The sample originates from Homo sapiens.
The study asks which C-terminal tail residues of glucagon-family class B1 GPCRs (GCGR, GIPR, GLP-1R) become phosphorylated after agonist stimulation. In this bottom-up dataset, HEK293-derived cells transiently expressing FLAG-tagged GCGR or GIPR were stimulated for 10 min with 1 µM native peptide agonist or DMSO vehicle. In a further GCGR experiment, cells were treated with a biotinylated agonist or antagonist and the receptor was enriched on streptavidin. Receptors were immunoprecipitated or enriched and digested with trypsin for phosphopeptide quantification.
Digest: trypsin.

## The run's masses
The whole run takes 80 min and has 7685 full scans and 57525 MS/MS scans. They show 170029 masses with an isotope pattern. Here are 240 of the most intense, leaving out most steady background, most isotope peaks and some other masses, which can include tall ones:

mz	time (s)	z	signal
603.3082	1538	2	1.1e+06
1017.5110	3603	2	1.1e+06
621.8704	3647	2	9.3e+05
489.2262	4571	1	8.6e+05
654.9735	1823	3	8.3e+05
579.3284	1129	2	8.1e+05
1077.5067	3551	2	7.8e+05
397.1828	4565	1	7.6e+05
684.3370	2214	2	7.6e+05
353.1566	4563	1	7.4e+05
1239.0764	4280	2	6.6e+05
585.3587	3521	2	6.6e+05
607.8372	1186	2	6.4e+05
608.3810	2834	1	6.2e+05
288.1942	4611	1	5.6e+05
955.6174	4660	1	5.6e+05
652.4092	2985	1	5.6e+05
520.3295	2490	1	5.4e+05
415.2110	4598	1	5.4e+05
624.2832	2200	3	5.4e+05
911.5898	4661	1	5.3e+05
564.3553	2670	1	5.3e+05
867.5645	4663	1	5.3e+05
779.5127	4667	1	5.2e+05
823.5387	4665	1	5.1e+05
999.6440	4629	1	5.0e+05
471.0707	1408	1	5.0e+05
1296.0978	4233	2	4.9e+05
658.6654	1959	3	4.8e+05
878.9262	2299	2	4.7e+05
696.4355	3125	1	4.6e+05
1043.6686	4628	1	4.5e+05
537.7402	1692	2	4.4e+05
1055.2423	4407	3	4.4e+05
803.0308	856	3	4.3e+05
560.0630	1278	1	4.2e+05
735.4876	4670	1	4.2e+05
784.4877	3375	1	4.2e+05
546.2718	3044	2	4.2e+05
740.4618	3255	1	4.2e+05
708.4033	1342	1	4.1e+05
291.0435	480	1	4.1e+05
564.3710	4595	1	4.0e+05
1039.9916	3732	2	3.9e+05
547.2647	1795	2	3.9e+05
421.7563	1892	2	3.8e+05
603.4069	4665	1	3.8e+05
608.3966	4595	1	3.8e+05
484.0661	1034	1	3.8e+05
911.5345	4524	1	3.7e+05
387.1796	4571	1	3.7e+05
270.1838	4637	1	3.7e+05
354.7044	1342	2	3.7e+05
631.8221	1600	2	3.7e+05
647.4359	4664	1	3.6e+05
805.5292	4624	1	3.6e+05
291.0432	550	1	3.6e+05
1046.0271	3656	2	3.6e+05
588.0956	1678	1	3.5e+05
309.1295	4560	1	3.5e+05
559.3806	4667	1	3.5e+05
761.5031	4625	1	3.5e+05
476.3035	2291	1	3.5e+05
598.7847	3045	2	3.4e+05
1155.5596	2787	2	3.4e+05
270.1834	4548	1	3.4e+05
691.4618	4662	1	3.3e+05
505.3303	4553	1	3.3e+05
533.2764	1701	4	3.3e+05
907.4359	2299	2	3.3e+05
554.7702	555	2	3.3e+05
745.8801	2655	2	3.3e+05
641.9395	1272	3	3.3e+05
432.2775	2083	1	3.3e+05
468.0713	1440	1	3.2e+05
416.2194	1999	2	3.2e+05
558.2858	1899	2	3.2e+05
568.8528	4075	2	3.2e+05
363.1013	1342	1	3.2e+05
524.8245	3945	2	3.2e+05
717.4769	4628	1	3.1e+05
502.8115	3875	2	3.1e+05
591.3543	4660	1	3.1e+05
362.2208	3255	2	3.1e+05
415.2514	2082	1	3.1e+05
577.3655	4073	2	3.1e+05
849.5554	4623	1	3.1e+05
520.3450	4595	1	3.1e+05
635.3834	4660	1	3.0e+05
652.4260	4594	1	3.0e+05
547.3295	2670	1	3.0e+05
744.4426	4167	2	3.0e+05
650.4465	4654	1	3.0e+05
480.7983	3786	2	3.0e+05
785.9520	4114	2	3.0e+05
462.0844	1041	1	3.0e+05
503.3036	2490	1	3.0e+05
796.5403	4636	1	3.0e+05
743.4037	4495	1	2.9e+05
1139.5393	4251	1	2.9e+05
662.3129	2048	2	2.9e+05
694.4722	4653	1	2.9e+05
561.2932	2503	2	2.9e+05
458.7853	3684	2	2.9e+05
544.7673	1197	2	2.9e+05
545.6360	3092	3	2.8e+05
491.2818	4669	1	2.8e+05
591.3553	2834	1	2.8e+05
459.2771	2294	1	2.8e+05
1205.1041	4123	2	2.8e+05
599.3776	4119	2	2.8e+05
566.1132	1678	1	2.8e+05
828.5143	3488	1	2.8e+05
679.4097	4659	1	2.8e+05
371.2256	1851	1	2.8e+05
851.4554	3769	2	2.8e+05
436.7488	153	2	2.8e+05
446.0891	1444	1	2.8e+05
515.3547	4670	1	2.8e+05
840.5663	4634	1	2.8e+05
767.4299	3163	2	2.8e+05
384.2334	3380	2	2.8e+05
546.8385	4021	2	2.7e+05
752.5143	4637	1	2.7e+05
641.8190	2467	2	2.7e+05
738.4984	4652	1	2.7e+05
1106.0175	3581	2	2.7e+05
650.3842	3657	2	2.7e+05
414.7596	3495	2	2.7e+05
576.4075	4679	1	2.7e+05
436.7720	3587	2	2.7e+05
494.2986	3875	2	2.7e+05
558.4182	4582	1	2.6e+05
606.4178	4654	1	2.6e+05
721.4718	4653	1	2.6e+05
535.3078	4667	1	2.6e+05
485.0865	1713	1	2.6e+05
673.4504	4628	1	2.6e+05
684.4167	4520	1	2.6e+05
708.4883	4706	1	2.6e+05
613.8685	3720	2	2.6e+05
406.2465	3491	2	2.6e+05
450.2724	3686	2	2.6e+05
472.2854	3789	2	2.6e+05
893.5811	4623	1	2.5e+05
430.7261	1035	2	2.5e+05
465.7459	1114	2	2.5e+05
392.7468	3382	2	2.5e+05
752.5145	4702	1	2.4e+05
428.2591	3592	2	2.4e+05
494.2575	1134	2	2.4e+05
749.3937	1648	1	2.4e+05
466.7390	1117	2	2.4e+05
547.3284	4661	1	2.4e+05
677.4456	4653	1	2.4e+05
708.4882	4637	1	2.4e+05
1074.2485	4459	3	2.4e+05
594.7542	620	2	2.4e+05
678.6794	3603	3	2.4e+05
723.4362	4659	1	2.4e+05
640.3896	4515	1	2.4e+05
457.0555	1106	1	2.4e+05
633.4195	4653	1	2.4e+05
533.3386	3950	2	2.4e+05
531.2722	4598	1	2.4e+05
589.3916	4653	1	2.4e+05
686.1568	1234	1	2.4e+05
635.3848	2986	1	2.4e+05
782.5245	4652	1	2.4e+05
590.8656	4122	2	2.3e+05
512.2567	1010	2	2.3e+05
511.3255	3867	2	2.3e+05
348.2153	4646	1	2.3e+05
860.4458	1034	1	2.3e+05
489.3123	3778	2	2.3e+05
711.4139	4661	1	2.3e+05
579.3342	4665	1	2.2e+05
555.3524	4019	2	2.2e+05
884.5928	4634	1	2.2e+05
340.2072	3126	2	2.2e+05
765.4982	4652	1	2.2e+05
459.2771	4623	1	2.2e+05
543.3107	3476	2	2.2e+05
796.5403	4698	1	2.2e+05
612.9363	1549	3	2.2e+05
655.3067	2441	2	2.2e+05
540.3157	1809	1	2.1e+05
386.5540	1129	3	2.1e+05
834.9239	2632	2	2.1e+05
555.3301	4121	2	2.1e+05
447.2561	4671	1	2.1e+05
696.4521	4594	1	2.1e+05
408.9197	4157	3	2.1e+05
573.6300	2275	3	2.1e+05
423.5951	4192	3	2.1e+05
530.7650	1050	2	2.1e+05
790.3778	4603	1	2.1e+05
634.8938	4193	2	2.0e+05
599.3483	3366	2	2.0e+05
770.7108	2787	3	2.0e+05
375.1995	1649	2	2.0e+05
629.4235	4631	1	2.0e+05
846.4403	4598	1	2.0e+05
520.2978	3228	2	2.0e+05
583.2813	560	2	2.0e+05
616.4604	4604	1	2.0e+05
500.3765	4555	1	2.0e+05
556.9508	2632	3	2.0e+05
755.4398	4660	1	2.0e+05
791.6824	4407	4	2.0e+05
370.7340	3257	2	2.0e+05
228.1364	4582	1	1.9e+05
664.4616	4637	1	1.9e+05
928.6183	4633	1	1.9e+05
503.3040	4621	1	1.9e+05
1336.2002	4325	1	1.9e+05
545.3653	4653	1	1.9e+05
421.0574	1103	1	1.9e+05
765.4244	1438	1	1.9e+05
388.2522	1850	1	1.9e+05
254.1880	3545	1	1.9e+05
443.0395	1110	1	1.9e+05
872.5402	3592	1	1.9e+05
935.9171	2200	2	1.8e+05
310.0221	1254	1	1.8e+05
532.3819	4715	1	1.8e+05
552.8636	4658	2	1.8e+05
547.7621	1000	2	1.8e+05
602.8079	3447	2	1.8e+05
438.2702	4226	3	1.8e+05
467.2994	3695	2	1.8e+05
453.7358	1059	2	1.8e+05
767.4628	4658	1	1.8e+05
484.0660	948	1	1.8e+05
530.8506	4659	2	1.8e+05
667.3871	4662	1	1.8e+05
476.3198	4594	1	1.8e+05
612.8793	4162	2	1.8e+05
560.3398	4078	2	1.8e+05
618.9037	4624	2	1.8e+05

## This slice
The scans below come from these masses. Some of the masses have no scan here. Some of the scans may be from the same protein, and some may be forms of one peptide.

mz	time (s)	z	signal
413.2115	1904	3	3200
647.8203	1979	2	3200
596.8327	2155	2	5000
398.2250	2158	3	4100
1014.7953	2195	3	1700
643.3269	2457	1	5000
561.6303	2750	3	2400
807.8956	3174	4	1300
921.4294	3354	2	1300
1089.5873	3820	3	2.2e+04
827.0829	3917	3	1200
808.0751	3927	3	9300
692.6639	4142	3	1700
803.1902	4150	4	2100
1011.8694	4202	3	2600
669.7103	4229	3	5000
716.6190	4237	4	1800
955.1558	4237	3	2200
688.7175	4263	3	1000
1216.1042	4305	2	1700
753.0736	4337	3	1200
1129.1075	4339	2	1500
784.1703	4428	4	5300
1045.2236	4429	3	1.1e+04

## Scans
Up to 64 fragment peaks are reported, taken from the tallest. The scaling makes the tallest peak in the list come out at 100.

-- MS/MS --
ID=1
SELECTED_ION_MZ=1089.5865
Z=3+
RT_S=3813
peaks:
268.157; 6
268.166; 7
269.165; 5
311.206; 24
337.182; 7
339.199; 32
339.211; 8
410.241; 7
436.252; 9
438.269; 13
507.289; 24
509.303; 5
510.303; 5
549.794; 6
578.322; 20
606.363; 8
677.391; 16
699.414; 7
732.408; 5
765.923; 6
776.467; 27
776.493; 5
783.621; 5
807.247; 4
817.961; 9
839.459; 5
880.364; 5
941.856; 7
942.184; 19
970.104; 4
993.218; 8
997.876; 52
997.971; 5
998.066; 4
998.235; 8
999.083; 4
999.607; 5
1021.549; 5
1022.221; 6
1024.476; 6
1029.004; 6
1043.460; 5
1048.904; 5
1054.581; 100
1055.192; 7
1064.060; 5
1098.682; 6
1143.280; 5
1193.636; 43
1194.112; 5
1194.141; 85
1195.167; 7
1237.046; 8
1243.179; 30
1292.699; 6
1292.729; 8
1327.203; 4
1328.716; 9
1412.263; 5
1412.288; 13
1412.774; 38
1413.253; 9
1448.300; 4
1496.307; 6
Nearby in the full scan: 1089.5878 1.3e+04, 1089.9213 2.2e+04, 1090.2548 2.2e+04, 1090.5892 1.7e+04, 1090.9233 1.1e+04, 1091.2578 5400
Fragment matches: y6 699.41, y19^2+ 1021.55, b3 268.17, b4 339.20, b5 436.25, b6 507.29, b7 578.32, b8 677.39, b9 776.47, a4 311.21
Candidates, best first: {"VAPAPAAVVPPTGPGM(cam)APVPTGVFTDIPISNIR": "25%", "VAPAPAAVVPPTGPGMAPVPTGVFTD(cam)IPISNIR": "10%"}
These differ only in where the modification sits.
Source protein: Dihydrolipoyllysine-residue acetyltransferase component of pyruvate dehydrogenase complex, mitochondrial (DLAT, P10515), if the peptide is right

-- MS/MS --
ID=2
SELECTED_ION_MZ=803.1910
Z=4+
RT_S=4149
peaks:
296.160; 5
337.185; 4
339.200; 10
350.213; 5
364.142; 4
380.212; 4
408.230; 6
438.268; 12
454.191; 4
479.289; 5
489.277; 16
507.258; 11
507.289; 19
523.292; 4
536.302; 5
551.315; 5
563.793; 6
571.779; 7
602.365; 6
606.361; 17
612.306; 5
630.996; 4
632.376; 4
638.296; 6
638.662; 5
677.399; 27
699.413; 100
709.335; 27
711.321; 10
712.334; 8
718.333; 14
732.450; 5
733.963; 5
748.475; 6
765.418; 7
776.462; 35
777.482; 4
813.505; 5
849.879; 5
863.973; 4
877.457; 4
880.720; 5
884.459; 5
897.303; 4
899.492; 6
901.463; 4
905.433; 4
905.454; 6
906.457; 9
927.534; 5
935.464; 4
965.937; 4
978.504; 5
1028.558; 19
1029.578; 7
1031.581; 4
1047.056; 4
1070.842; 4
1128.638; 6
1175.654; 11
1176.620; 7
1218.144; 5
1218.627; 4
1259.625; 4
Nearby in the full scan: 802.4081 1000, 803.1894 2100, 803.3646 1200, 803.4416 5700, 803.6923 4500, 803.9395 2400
Fragment matches: y4 489.28, y5 602.37, y6 699.41, y6^2+ 350.21, y8 927.53, y9 1028.56, y10 1175.65, y14^2+ 765.42, b4 339.20, b6 507.29, b8 677.40, b9 776.46, b13 1128.64, a9 748.48, internal PPT 296.16, internal APAP 337.19, internal PAAVV 438.27, internal PPTGPG 507.26, internal PVPTGV 551.32
Candidates, best first: {"VAPAPAAVVPPTGPGMAPVPTGVFTDIPISNIR": "90%"}
Source protein: Dihydrolipoyllysine-residue acetyltransferase component of pyruvate dehydrogenase complex, mitochondrial (DLAT, P10515)

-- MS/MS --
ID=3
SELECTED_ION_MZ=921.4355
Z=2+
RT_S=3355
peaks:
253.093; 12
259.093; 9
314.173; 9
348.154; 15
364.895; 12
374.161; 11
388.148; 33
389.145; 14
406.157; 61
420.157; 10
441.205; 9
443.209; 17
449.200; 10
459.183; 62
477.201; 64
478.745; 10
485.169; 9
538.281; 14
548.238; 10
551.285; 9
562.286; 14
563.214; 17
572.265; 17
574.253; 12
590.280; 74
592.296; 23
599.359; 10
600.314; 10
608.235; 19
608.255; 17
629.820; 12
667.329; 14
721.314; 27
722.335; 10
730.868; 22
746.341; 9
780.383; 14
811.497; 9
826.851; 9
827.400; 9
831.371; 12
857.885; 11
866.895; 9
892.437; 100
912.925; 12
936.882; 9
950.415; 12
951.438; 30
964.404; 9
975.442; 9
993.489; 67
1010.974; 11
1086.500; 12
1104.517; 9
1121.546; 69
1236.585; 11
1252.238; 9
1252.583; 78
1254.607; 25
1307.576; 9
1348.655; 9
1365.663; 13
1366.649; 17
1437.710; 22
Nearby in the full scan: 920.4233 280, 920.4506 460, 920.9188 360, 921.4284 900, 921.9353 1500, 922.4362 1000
Fragment matches: y4 538.28, y5 667.33, y8 892.44, y9 993.49, y10 1121.55, y11 1252.58, y12 1365.66, b2 259.09, b3 406.16, b4 477.20, b5 590.28, b6 721.31, b8 950.42, y10-17 1104.52, y12-17 1348.66, b3-18 388.15, b4-18 459.18, b5-18 572.27, b7-18 831.37, a4 449.20, a5 562.29, p-17^2+ 912.93, internal EFA 348.15
Candidates, best first: {"EEFAIMQTPAGELYDK": "99%"}
Source protein: Stalled ribosome sensor GCN1 (GCN1, Q92616)

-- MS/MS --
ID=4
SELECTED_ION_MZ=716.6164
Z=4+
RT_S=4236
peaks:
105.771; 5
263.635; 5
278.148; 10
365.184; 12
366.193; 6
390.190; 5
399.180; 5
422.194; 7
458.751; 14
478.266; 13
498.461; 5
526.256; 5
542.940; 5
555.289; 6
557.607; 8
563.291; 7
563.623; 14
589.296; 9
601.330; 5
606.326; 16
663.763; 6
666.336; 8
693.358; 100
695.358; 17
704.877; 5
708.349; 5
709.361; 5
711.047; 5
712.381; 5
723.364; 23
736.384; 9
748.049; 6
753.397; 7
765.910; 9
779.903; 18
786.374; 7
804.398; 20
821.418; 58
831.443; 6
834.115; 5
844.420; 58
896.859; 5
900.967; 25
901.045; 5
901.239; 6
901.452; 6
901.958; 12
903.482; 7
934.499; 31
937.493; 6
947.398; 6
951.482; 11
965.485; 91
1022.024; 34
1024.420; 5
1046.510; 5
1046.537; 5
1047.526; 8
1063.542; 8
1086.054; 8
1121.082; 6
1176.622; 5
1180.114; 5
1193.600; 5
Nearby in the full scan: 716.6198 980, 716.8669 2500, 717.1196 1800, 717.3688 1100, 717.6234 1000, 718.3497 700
Fragment matches: y2 278.15, y3 365.18, y4 478.27, y5 606.33, y6 693.36, y7 821.42, y8 934.50, y9 1063.54, y10 1176.62, b11^2+ 666.34, b12^2+ 723.36, b13^2+ 779.90, b14^2+ 844.42, b14^3+ 563.29, b15^2+ 900.97, b16^2+ 965.49, b17^2+ 1022.02, b18^2+ 1086.05, b20^2+ 1193.60, y5-17 589.30, y7-17 804.40, y8-18^2+ 458.75, y9-17 1046.51, b4-18 399.18, b14^3+ iso1 563.62
Candidates, best first: {"SEISELRRTMQNLEIELQSQLSMK": "99%"}
Source protein: Keratin, type I cytoskeletal 14 (KRT14, P02533) (or a close relative), a common contaminant

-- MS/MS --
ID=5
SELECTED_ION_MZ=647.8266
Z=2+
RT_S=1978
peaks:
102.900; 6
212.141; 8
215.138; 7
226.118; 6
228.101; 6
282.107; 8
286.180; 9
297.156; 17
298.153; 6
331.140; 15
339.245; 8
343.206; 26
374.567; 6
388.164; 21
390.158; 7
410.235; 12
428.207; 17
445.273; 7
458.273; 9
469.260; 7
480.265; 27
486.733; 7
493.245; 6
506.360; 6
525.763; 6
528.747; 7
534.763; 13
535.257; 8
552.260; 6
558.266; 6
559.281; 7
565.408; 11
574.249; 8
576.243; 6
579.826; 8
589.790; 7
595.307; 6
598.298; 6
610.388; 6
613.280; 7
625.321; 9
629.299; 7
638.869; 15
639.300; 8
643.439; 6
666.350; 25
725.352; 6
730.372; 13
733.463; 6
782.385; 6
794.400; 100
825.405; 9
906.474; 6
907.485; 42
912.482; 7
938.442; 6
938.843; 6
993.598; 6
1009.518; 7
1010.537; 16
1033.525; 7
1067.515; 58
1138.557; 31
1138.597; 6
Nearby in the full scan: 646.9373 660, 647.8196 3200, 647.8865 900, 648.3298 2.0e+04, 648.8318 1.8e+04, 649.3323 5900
Fragment matches: y3 343.21, y4 480.27, y5 666.35, y7 794.40, y8 907.49, y9 1067.52, y10 1138.56, b3 388.16, b5 558.27, b6 629.30, p-17^2+ 639.30, internal C(cam)IG 331.14
Candidates, best first: {"(cam)-VAC(cam)IGAWHPAR": "75%"}
Source protein: Large ribosomal subunit protein uL3 (RPL3, P39023) (or a close relative), if the peptide is right

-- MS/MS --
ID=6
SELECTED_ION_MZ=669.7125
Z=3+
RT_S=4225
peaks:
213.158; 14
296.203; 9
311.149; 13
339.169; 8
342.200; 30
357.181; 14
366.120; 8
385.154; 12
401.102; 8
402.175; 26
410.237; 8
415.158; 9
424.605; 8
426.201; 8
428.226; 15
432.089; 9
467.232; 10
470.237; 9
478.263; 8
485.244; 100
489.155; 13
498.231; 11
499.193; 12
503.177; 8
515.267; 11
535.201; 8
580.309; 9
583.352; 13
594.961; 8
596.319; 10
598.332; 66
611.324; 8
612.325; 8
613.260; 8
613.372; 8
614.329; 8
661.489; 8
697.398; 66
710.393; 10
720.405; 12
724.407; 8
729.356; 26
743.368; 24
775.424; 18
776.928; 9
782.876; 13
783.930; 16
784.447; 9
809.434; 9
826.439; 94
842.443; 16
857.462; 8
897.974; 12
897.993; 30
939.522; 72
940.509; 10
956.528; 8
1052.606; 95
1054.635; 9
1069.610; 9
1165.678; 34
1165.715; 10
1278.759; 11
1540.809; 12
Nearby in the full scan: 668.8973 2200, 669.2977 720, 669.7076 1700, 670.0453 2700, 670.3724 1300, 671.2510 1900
Fragment matches: y4 428.23, y5 485.24, y6 598.33, y7 697.40, y8 826.44, y9 939.52, y10 1052.61, y11 1165.68, y11^2+ 583.35, y12 1278.76, y14^2+ 783.93, y16^2+ 897.99, b2 213.16, b3 342.20, b6 729.36, b7 842.44, y5-18 467.23, y6-18 580.31, y14-17^2+ 775.42
Candidates, best first: {"LVEVQC(cam)LLLLEVLGGSHK": "99%"}
Source protein: Stalled ribosome sensor GCN1 (GCN1, Q92616)

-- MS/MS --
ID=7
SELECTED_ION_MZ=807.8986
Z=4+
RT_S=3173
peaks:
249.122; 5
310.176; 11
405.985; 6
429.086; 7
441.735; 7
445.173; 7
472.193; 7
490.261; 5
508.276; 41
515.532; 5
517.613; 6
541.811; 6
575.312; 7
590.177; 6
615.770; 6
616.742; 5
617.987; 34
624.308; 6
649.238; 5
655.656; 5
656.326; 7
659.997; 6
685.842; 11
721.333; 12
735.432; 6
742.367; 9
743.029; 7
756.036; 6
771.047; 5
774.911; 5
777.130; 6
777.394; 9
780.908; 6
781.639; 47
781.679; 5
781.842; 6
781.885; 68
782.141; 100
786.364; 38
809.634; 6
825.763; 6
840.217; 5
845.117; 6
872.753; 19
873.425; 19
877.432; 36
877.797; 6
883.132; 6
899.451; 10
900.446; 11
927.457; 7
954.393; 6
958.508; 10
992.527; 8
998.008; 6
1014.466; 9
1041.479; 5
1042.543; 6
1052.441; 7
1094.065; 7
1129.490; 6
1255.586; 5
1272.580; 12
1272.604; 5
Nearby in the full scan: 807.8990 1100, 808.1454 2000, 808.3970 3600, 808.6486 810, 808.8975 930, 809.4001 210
Fragment matches: -
Candidates, best first: no confident match

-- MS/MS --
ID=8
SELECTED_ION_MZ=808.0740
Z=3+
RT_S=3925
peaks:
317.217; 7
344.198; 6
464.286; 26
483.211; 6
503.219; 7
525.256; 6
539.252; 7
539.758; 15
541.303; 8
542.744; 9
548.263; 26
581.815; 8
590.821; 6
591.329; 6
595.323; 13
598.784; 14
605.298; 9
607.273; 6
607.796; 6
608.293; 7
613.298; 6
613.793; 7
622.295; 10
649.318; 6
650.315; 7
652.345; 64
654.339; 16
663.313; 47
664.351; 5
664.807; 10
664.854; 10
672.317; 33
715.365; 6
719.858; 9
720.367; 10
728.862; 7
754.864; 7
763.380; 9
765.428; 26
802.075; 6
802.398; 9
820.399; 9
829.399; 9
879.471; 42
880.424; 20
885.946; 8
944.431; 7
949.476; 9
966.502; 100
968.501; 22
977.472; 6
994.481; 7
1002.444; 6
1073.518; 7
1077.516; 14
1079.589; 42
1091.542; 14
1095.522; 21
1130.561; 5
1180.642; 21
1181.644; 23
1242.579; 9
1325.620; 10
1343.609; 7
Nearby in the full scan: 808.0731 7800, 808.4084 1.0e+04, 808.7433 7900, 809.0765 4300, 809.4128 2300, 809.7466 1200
Fragment matches: y3 317.22, y4 464.29, y5 595.32, y6 652.35, y7 765.43, y8 879.47, y9 966.50, y10 1079.59, y11 1180.64, y11^2+ 590.82, y12^2+ 664.35, b5 605.30, b7 880.42, b9 994.48, b10 1095.52, b10^2+ 548.26, b11 1242.58, b12^2+ 672.32, b13^2+ 728.86, b15^2+ 829.40, b16^2+ 885.95, y9-17 949.48, y11-18^2+ 581.82, b10-18 1077.52, b10-18^2+ 539.25, b12-18 1325.62, b12-18^2+ 663.31, b13-18^2+ 719.86, b14-18^2+ 763.38, b15-18^2+ 820.40, p-18^3+ 802.08, p-17^3+ 802.40, y11 iso1 1181.64
Candidates, best first: {"LQPHEFQGGTFTISNLGMFGIK": "99%"}
Source protein: Dihydrolipoyllysine-residue acetyltransferase component of pyruvate dehydrogenase complex, mitochondrial (DLAT, P10515)

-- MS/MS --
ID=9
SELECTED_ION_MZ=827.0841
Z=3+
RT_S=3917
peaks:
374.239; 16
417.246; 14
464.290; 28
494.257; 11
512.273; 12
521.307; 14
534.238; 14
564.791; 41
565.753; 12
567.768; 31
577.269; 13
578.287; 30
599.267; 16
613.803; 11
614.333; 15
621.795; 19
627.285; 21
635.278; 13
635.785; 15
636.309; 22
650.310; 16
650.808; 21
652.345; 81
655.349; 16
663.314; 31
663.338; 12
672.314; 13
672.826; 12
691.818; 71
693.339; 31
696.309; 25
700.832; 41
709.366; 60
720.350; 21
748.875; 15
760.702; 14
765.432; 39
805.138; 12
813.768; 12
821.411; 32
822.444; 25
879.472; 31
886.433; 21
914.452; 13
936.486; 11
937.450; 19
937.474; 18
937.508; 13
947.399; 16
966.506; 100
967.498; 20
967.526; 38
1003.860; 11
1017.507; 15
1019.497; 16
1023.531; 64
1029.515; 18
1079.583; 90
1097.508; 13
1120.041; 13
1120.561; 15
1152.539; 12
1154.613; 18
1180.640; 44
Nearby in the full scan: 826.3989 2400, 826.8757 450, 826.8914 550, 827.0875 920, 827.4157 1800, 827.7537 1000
Fragment matches: y4 464.29, y6 652.35, y7 765.43, y8 879.47, y9 966.51, y10 1079.58, y11 1180.64, b7 937.45, b10 1152.54, b11^2+ 650.31, b12^2+ 700.83, b16^2+ 914.45, y12-18^2+ 655.35, b10-18^2+ 567.77, p-17^3+ 821.41, internal PH(cam)EFQ 696.31, b11^2+ iso1 650.81
Candidates, best first: {"LQPH(cam)EFQGGTFTISNLGMFGIK": "25%", "(cam)-LQPHEFQGGTFTISNLGMFGIK": "5%", "LQPHE(cam)FQGGTFTISNLGMFGIK": "5%"}
These differ only in where the modification sits.
Source protein: Dihydrolipoyllysine-residue acetyltransferase component of pyruvate dehydrogenase complex, mitochondrial (DLAT, P10515), if the peptide is right

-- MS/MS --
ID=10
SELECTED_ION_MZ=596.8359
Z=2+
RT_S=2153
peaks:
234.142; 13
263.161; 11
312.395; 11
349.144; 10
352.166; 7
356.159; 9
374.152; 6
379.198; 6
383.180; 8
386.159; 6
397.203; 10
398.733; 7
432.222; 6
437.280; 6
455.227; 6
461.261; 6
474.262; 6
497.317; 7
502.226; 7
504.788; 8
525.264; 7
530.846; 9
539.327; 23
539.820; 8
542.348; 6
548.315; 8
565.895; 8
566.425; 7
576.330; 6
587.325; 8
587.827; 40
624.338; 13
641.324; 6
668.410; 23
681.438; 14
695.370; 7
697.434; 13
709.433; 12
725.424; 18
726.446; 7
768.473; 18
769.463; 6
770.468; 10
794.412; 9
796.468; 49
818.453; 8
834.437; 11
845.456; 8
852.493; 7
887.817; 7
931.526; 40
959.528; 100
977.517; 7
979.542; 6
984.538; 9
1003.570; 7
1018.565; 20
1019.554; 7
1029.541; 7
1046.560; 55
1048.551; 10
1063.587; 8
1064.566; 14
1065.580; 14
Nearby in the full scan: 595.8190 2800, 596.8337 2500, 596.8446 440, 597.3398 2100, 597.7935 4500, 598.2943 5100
Fragment matches: y2 234.14, y3 397.20, y5 525.26, y6 624.34, y7 695.37, y10^2+ 539.33, b6 668.41, b7 725.42, b8 796.47, b8^2+ 398.73, b9 959.53, b10 1046.56, y3-18 379.20, y8-17 834.44, y9-17^2+ 474.26, b10-17 1029.54, a7 697.43, a8 768.47, a10 1018.57, p-18^2+ 587.83
Candidates, best first: {"DIIRAVGAYSK": "99%"}
Source protein: Protease 1 (P15636, Achromobacter lyticus), a common contaminant

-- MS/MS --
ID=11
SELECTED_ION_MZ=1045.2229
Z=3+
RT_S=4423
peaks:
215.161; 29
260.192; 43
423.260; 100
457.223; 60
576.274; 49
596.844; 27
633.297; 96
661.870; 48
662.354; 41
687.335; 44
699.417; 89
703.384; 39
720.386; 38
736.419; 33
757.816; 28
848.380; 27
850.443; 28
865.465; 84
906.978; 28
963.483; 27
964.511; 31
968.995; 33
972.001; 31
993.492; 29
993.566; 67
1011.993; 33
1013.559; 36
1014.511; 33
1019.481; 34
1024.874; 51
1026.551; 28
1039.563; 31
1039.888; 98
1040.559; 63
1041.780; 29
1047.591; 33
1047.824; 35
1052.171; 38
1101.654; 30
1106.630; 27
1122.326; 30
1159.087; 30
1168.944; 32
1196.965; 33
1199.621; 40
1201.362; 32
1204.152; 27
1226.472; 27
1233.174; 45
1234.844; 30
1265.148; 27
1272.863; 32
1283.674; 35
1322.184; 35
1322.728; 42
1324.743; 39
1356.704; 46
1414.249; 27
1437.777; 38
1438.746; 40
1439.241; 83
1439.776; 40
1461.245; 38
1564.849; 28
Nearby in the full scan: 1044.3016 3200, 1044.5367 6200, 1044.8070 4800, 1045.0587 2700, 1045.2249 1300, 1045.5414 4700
Fragment matches: y2 260.19, y3 423.26, y6 736.42, y7 865.47, y8 993.57, y9 1106.63, y11 1322.73, y11^2+ 661.87, y16^2+ 969.00, y17^2+ 1026.55, y25^2+ 1461.25, b4 457.22, b13 1439.78, b13^2+ 720.39, b18^2+ 1014.51, b21^2+ 1199.62, p-17^3+ 1039.56
Candidates, best first: {"VLDELTLARADLEMQIESLKEELAYLK": "90%"}
Source protein: Keratin, type I cytoskeletal 14 (KRT14, P02533) (or a close relative), a common contaminant

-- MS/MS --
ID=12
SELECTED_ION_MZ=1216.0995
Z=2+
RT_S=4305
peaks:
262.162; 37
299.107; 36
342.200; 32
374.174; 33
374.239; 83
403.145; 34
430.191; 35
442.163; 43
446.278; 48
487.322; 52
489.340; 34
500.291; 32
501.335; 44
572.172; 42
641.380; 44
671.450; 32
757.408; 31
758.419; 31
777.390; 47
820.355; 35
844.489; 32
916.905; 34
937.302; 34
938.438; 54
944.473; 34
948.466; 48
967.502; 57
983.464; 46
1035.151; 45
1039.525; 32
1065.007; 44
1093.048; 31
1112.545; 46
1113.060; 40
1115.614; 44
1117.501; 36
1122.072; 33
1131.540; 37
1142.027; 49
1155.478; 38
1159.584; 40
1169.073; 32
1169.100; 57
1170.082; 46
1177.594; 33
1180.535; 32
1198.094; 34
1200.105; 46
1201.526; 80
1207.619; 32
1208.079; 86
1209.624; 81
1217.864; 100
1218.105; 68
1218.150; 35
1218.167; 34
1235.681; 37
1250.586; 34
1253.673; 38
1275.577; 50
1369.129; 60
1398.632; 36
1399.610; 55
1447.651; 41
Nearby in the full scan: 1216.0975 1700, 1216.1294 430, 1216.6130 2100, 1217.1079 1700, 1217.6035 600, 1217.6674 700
Fragment matches: y7 938.44, y9 1180.54, y11 1398.63, y19^2+ 1159.58, b3 374.24, b4 487.32, b6 671.45, p-17^2+ 1207.62
Candidates, best first: {"LFLIIANTM(ox)AFQNDVYEWAR": "90%"}
Source protein: Stearoyl-CoA desaturase (SCD, O00767)

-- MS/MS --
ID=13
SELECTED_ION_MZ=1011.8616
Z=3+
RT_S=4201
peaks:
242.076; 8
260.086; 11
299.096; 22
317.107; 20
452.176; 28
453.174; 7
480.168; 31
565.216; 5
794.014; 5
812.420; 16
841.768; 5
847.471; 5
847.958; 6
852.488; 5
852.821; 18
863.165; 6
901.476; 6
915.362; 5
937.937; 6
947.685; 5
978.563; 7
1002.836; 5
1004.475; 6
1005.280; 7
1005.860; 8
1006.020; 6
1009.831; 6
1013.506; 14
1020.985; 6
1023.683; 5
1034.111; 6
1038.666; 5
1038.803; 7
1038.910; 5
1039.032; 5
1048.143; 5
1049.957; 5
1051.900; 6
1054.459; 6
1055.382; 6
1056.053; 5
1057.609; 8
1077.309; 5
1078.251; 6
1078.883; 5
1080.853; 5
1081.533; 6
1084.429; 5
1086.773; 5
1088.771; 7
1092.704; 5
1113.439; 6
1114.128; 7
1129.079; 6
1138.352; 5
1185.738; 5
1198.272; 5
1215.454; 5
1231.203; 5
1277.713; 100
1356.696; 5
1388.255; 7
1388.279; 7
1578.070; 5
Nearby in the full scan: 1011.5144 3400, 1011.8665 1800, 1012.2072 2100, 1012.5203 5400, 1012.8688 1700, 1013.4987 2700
Fragment matches: y7 812.42, y19^2+ 1057.61, y23^2+ 1277.71, b2 260.09, b3 317.11, b4 480.17, b2-18 242.08, b3-18 299.10, b19-17^2+ 1039.03, a4 452.18, p-18^3+ 1005.86
Candidates, best first: {"(cam)-DSGYPETLVNLIVLSQHLGKPPEVTNR": "40%"}
Source protein: Coatomer subunit epsilon (COPE, O14579), if the peptide is right

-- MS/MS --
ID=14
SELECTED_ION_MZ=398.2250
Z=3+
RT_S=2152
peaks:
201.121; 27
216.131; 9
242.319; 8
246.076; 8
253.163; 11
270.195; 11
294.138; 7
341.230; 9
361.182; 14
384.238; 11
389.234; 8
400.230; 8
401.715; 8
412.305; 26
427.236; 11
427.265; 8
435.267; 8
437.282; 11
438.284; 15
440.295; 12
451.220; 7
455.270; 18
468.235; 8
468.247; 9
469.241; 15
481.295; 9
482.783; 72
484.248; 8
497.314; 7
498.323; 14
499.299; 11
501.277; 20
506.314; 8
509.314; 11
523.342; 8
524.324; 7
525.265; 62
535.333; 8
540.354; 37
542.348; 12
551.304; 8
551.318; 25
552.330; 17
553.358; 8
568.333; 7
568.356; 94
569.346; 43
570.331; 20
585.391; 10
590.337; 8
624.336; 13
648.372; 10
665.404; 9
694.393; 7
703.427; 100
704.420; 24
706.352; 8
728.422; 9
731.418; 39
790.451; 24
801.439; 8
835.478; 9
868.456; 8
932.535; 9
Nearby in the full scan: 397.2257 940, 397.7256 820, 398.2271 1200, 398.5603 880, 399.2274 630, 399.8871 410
Fragment matches: y4 468.25, y5 525.27, y6 624.34, y9^2+ 482.78, b5 569.35, y2-18 216.13, y4-17 451.22, a2 201.12, internal IRA 341.23, internal RAVG 384.24, internal IRAV 440.30
Candidates, best first: {"DIIRAVGAYSK": "90%"}
Source protein: Protease 1 (P15636, Achromobacter lyticus), a common contaminant

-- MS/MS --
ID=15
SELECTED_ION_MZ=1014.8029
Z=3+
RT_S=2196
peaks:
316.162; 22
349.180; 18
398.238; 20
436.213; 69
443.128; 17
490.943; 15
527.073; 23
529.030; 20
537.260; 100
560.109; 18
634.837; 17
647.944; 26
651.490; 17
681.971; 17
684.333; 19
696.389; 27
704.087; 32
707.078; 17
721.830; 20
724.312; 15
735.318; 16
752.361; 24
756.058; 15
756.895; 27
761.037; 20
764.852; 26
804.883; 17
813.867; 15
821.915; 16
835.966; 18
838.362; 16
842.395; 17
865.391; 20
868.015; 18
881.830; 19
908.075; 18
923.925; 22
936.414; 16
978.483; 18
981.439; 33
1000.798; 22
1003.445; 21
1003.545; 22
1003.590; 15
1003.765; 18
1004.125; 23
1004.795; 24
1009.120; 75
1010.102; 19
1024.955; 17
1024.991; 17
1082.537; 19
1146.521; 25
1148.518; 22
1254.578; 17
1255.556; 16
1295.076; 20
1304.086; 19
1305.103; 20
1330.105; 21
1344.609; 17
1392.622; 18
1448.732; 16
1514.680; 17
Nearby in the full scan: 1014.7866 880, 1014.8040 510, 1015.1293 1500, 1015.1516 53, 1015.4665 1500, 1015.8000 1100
Fragment matches: y3 349.18, y4 436.21, y5 537.26, b8 865.39, b9 978.48, y18-18^2+ 936.41, y22-18^2+ 1148.52, b25-17^2+ 1295.08
Candidates, best first: {"LLEGEDAHLSSSQFSSGSQSSRDVTSSSR isolated at M+1": "55%"}
Source protein: Keratin, type I cytoskeletal 14 (KRT14, P02533) (or a close relative), a common contaminant, if the peptide is right

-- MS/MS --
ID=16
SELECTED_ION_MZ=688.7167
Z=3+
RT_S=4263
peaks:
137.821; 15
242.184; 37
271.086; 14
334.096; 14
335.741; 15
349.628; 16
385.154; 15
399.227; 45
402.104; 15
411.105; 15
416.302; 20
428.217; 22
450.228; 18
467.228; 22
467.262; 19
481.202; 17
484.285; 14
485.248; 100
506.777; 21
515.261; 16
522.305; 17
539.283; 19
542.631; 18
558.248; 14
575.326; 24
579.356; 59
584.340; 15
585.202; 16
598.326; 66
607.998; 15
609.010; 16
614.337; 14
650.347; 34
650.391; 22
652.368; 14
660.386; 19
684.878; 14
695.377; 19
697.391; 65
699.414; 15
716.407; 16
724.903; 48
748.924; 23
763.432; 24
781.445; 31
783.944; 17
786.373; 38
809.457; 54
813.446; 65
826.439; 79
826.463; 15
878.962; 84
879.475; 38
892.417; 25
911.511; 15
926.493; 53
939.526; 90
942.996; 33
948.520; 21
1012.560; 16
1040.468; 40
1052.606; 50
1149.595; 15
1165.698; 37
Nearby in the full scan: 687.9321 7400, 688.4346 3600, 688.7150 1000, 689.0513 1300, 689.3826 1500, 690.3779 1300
Relative to scan 6, the neutral mass is about 57.01 Da heavier. The peaks in common include that scan's y5, y6, y7, y8, y9, y10, y11 and y14^2+. Moved by the same mass: scan 6's b6 to 786.37.
Fragment matches: y4 428.22, y5 485.25, y6 598.33, y7 697.39, y8 826.44, y9 939.53, y10 1052.61, y11 1165.70, y14^2+ 783.94, b3 399.23, b6 786.37, b8 1012.56, y5-18 467.23, a2 242.18, internal QC(cam)LL 515.26
Candidates, best first: {"(cam)-LVEVQC(cam)LLLLEVLGGSHK": "80%", "LVE(cam)VQC(cam)LLLLEVLGGSHK": "10%"}
These differ only in where the modification sits.
Source protein: Stalled ribosome sensor GCN1 (GCN1, Q92616)

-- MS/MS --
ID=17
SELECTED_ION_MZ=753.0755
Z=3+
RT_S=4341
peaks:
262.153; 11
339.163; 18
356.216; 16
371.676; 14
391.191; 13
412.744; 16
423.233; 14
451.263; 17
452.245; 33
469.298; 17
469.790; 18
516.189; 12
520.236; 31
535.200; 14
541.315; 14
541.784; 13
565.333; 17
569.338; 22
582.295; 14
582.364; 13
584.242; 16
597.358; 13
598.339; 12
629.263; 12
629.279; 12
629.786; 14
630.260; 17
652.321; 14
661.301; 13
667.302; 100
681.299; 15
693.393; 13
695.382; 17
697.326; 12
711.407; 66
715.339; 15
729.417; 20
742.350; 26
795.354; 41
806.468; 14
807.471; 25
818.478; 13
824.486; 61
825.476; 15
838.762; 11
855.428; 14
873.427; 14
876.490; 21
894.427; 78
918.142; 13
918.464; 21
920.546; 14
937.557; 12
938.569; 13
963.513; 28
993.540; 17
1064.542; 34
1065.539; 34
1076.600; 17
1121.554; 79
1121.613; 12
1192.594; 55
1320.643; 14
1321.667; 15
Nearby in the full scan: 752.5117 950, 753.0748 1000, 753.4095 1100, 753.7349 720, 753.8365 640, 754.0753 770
Fragment matches: y2 262.15, y3 391.19, y4 520.24, y5 667.30, y6 795.35, y7 894.43, y9 1064.54, y10 1121.55, y11 1192.59, y12 1320.64, b5 582.36, b6 711.41, b7 824.49, b8 937.56, y12-17^2+ 652.32, b3-17 339.16, b4-18 451.26, b4-17 452.25, b5-17 565.33, b6-18 693.39, b7-18 806.47, b7-17 807.47, b8-17 920.55, internal LLE 356.22, internal LLEL 469.30, y9 iso1 1065.54
Candidates, best first: {"QQVLLELLQAGGIVQFEESR": "99%"}
Source protein: Vacuolar protein sorting-associated protein 8 homolog (VPS8, Q8N3P4)

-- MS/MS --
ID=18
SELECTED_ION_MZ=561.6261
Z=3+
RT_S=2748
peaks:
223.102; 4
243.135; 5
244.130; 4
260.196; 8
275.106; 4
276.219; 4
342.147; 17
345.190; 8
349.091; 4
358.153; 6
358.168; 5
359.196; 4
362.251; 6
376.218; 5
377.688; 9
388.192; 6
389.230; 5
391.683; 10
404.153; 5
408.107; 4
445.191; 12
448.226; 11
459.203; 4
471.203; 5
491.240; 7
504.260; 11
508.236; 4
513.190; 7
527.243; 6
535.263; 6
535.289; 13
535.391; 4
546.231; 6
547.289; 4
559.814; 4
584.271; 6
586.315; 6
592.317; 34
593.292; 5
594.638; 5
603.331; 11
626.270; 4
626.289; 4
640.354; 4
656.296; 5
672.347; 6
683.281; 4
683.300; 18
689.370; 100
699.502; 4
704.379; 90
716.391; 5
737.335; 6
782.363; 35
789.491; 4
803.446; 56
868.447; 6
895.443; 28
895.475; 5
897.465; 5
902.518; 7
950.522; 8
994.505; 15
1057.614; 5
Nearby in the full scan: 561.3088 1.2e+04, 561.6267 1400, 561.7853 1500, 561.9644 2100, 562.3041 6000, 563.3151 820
Fragment matches: y6 592.32, y7 689.37, y7^2+ 345.19, y11 1057.61, b5 626.27, b6^2+ 342.15, b7 782.36, b7^2+ 391.68, b8 895.44, b8^2+ 448.23, b9 994.51, y7-17 672.35, b4-18 471.20
Candidates, best first: {"(cam)-LC(cam)SAHGVLVPGGFGVR": "35%"}
Source protein: CTP synthase 1 (CTPS1, P17812), if the peptide is right

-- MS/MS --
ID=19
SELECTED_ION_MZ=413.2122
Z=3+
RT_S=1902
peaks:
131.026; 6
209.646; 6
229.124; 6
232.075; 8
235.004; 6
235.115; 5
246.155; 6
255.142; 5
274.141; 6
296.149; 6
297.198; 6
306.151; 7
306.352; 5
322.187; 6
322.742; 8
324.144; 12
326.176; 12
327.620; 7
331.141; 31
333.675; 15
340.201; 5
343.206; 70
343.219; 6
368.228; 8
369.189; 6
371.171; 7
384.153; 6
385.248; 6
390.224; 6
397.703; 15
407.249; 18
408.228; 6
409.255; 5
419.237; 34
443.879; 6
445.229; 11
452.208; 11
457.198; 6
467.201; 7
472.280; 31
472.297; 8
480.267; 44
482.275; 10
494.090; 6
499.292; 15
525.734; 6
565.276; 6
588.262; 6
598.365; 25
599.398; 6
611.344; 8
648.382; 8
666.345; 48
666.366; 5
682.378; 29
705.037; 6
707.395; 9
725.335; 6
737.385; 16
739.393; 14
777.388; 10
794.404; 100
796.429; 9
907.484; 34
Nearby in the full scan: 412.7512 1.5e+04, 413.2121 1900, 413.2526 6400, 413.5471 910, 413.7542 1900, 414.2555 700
Fragment matches: y2 246.16, y3 343.21, y4 480.27, y5 666.35, y5^2+ 333.68, y6 737.39, y6^2+ 369.19, y7 794.40, y7^2+ 397.70, y8 907.48, b3 331.14, y2-17 229.12, y3-17 326.18, internal AC(cam) 232.08, internal WH-28 296.15, internal WH 324.14
Candidates, best first: {"VAC(cam)IGAWHPAR": "99%"}
Source protein: Large ribosomal subunit protein uL3 (RPL3, P39023) (or a close relative)

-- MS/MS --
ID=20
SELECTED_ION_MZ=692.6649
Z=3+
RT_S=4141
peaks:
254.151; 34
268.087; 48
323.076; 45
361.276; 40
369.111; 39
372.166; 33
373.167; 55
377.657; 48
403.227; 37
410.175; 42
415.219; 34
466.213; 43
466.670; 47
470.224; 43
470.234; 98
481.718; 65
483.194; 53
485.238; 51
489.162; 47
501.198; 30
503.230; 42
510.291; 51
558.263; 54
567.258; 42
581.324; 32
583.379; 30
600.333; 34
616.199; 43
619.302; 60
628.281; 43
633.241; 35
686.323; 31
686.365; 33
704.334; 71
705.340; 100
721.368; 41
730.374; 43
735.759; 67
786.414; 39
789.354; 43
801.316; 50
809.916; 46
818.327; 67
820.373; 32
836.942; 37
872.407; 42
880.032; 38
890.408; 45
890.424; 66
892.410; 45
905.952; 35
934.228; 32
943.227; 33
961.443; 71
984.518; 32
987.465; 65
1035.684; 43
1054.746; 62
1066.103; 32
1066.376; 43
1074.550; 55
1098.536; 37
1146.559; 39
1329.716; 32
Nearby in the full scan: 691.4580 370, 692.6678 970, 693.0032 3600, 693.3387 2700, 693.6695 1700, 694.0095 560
Fragment matches: y4 470.23, y6 704.33, y7 890.41, y8 961.44, y9 1074.55, y12 1329.72, y15^2+ 836.94, b7 818.33, b15^2+ 872.41, y6-18 686.32, y13-17^2+ 721.37, b7-17 801.32, internal SFH 372.17, internal LTEA 415.22
Candidates, best first: {"QDC(cam)LTEALALAWSFHEGK": "99%"}
Source protein: Vacuolar protein sorting-associated protein 8 homolog (VPS8, Q8N3P4)

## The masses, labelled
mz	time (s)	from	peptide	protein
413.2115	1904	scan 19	VAC(cam)IGAWHPAR	RPL3 (or a close relative)
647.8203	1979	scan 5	(cam)-VAC(cam)IGAWHPAR (uncertain)	RPL3 (or a close relative), if the peptide is right
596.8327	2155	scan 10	DIIRAVGAYSK	Protease 1 (P15636) of Achromobacter lyticus, a contaminant
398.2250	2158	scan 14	DIIRAVGAYSK	Protease 1 (P15636) of Achromobacter lyticus, a contaminant
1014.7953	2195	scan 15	LLEGEDAHLSSSQFSSGSQSSRDVTSSSR isolated at M+1 (uncertain)	KRT14 (or a close relative), a contaminant, if the peptide is right
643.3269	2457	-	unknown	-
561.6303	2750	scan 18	(cam)-LC(cam)SAHGVLVPGGFGVR (only a guess)	CTPS1, if the peptide is right
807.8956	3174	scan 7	unknown	-
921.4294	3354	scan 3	EEFAIMQTPAGELYDK	GCN1
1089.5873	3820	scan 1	VAPAPAAVVPPTGPGM(cam)APVPTGVFTDIPISNIR (only a guess)	DLAT, if the peptide is right
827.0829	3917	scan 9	LQPH(cam)EFQGGTFTISNLGMFGIK (only a guess)	DLAT, if the peptide is right
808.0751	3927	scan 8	LQPHEFQGGTFTISNLGMFGIK	DLAT
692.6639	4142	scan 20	QDC(cam)LTEALALAWSFHEGK	VPS8
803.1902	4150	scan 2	VAPAPAAVVPPTGPGMAPVPTGVFTDIPISNIR	DLAT
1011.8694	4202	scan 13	(cam)-DSGYPETLVNLIVLSQHLGKPPEVTNR (only a guess)	COPE, if the peptide is right
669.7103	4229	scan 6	LVEVQC(cam)LLLLEVLGGSHK	GCN1
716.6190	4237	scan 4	SEISELRRTMQNLEIELQSQLSMK	KRT14 (or a close relative), a contaminant
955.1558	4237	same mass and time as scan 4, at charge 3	SEISELRRTMQNLEIELQSQLSMK	KRT14 (or a close relative), a contaminant
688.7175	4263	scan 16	(cam)-LVEVQC(cam)LLLLEVLGGSHK (site uncertain)	GCN1
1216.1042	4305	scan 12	LFLIIANTM(ox)AFQNDVYEWAR	SCD
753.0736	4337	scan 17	QQVLLELLQAGGIVQFEESR	VPS8
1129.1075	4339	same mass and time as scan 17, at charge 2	QQVLLELLQAGGIVQFEESR	VPS8
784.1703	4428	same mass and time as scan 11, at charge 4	VLDELTLARADLEMQIESLKEELAYLK	KRT14 (or a close relative), a contaminant
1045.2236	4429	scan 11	VLDELTLARADLEMQIESLKEELAYLK	KRT14 (or a close relative), a contaminant

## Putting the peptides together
- Scans 2 and 8: 2 peptides of Dihydrolipoyllysine-residue acetyltransferase component of pyruvate dehydrogenase complex, mitochondrial (DLAT, P10515). These scans cover residues 397-429 and 553-574 of its 647 residues. Scans 1 and 9 may belong here too.
- Scans 3, 6 and 16: 2 peptides of Stalled ribosome sensor GCN1 (GCN1, Q92616). These scans cover residues 142-159 and 761-776 of its 2671 residues.
- Scans 4 and 11: 2 peptides of Keratin, type I cytoskeletal 14 (KRT14, P02533), a common contaminant. These scans cover residues 224-250 and 329-352 of its 472 residues. Scan 15 may belong here too.
- Scans 17 and 20: 2 peptides of Vacuolar protein sorting-associated protein 8 homolog (VPS8, Q8N3P4). These scans cover residues 510-527 and 876-895 of its 1428 residues.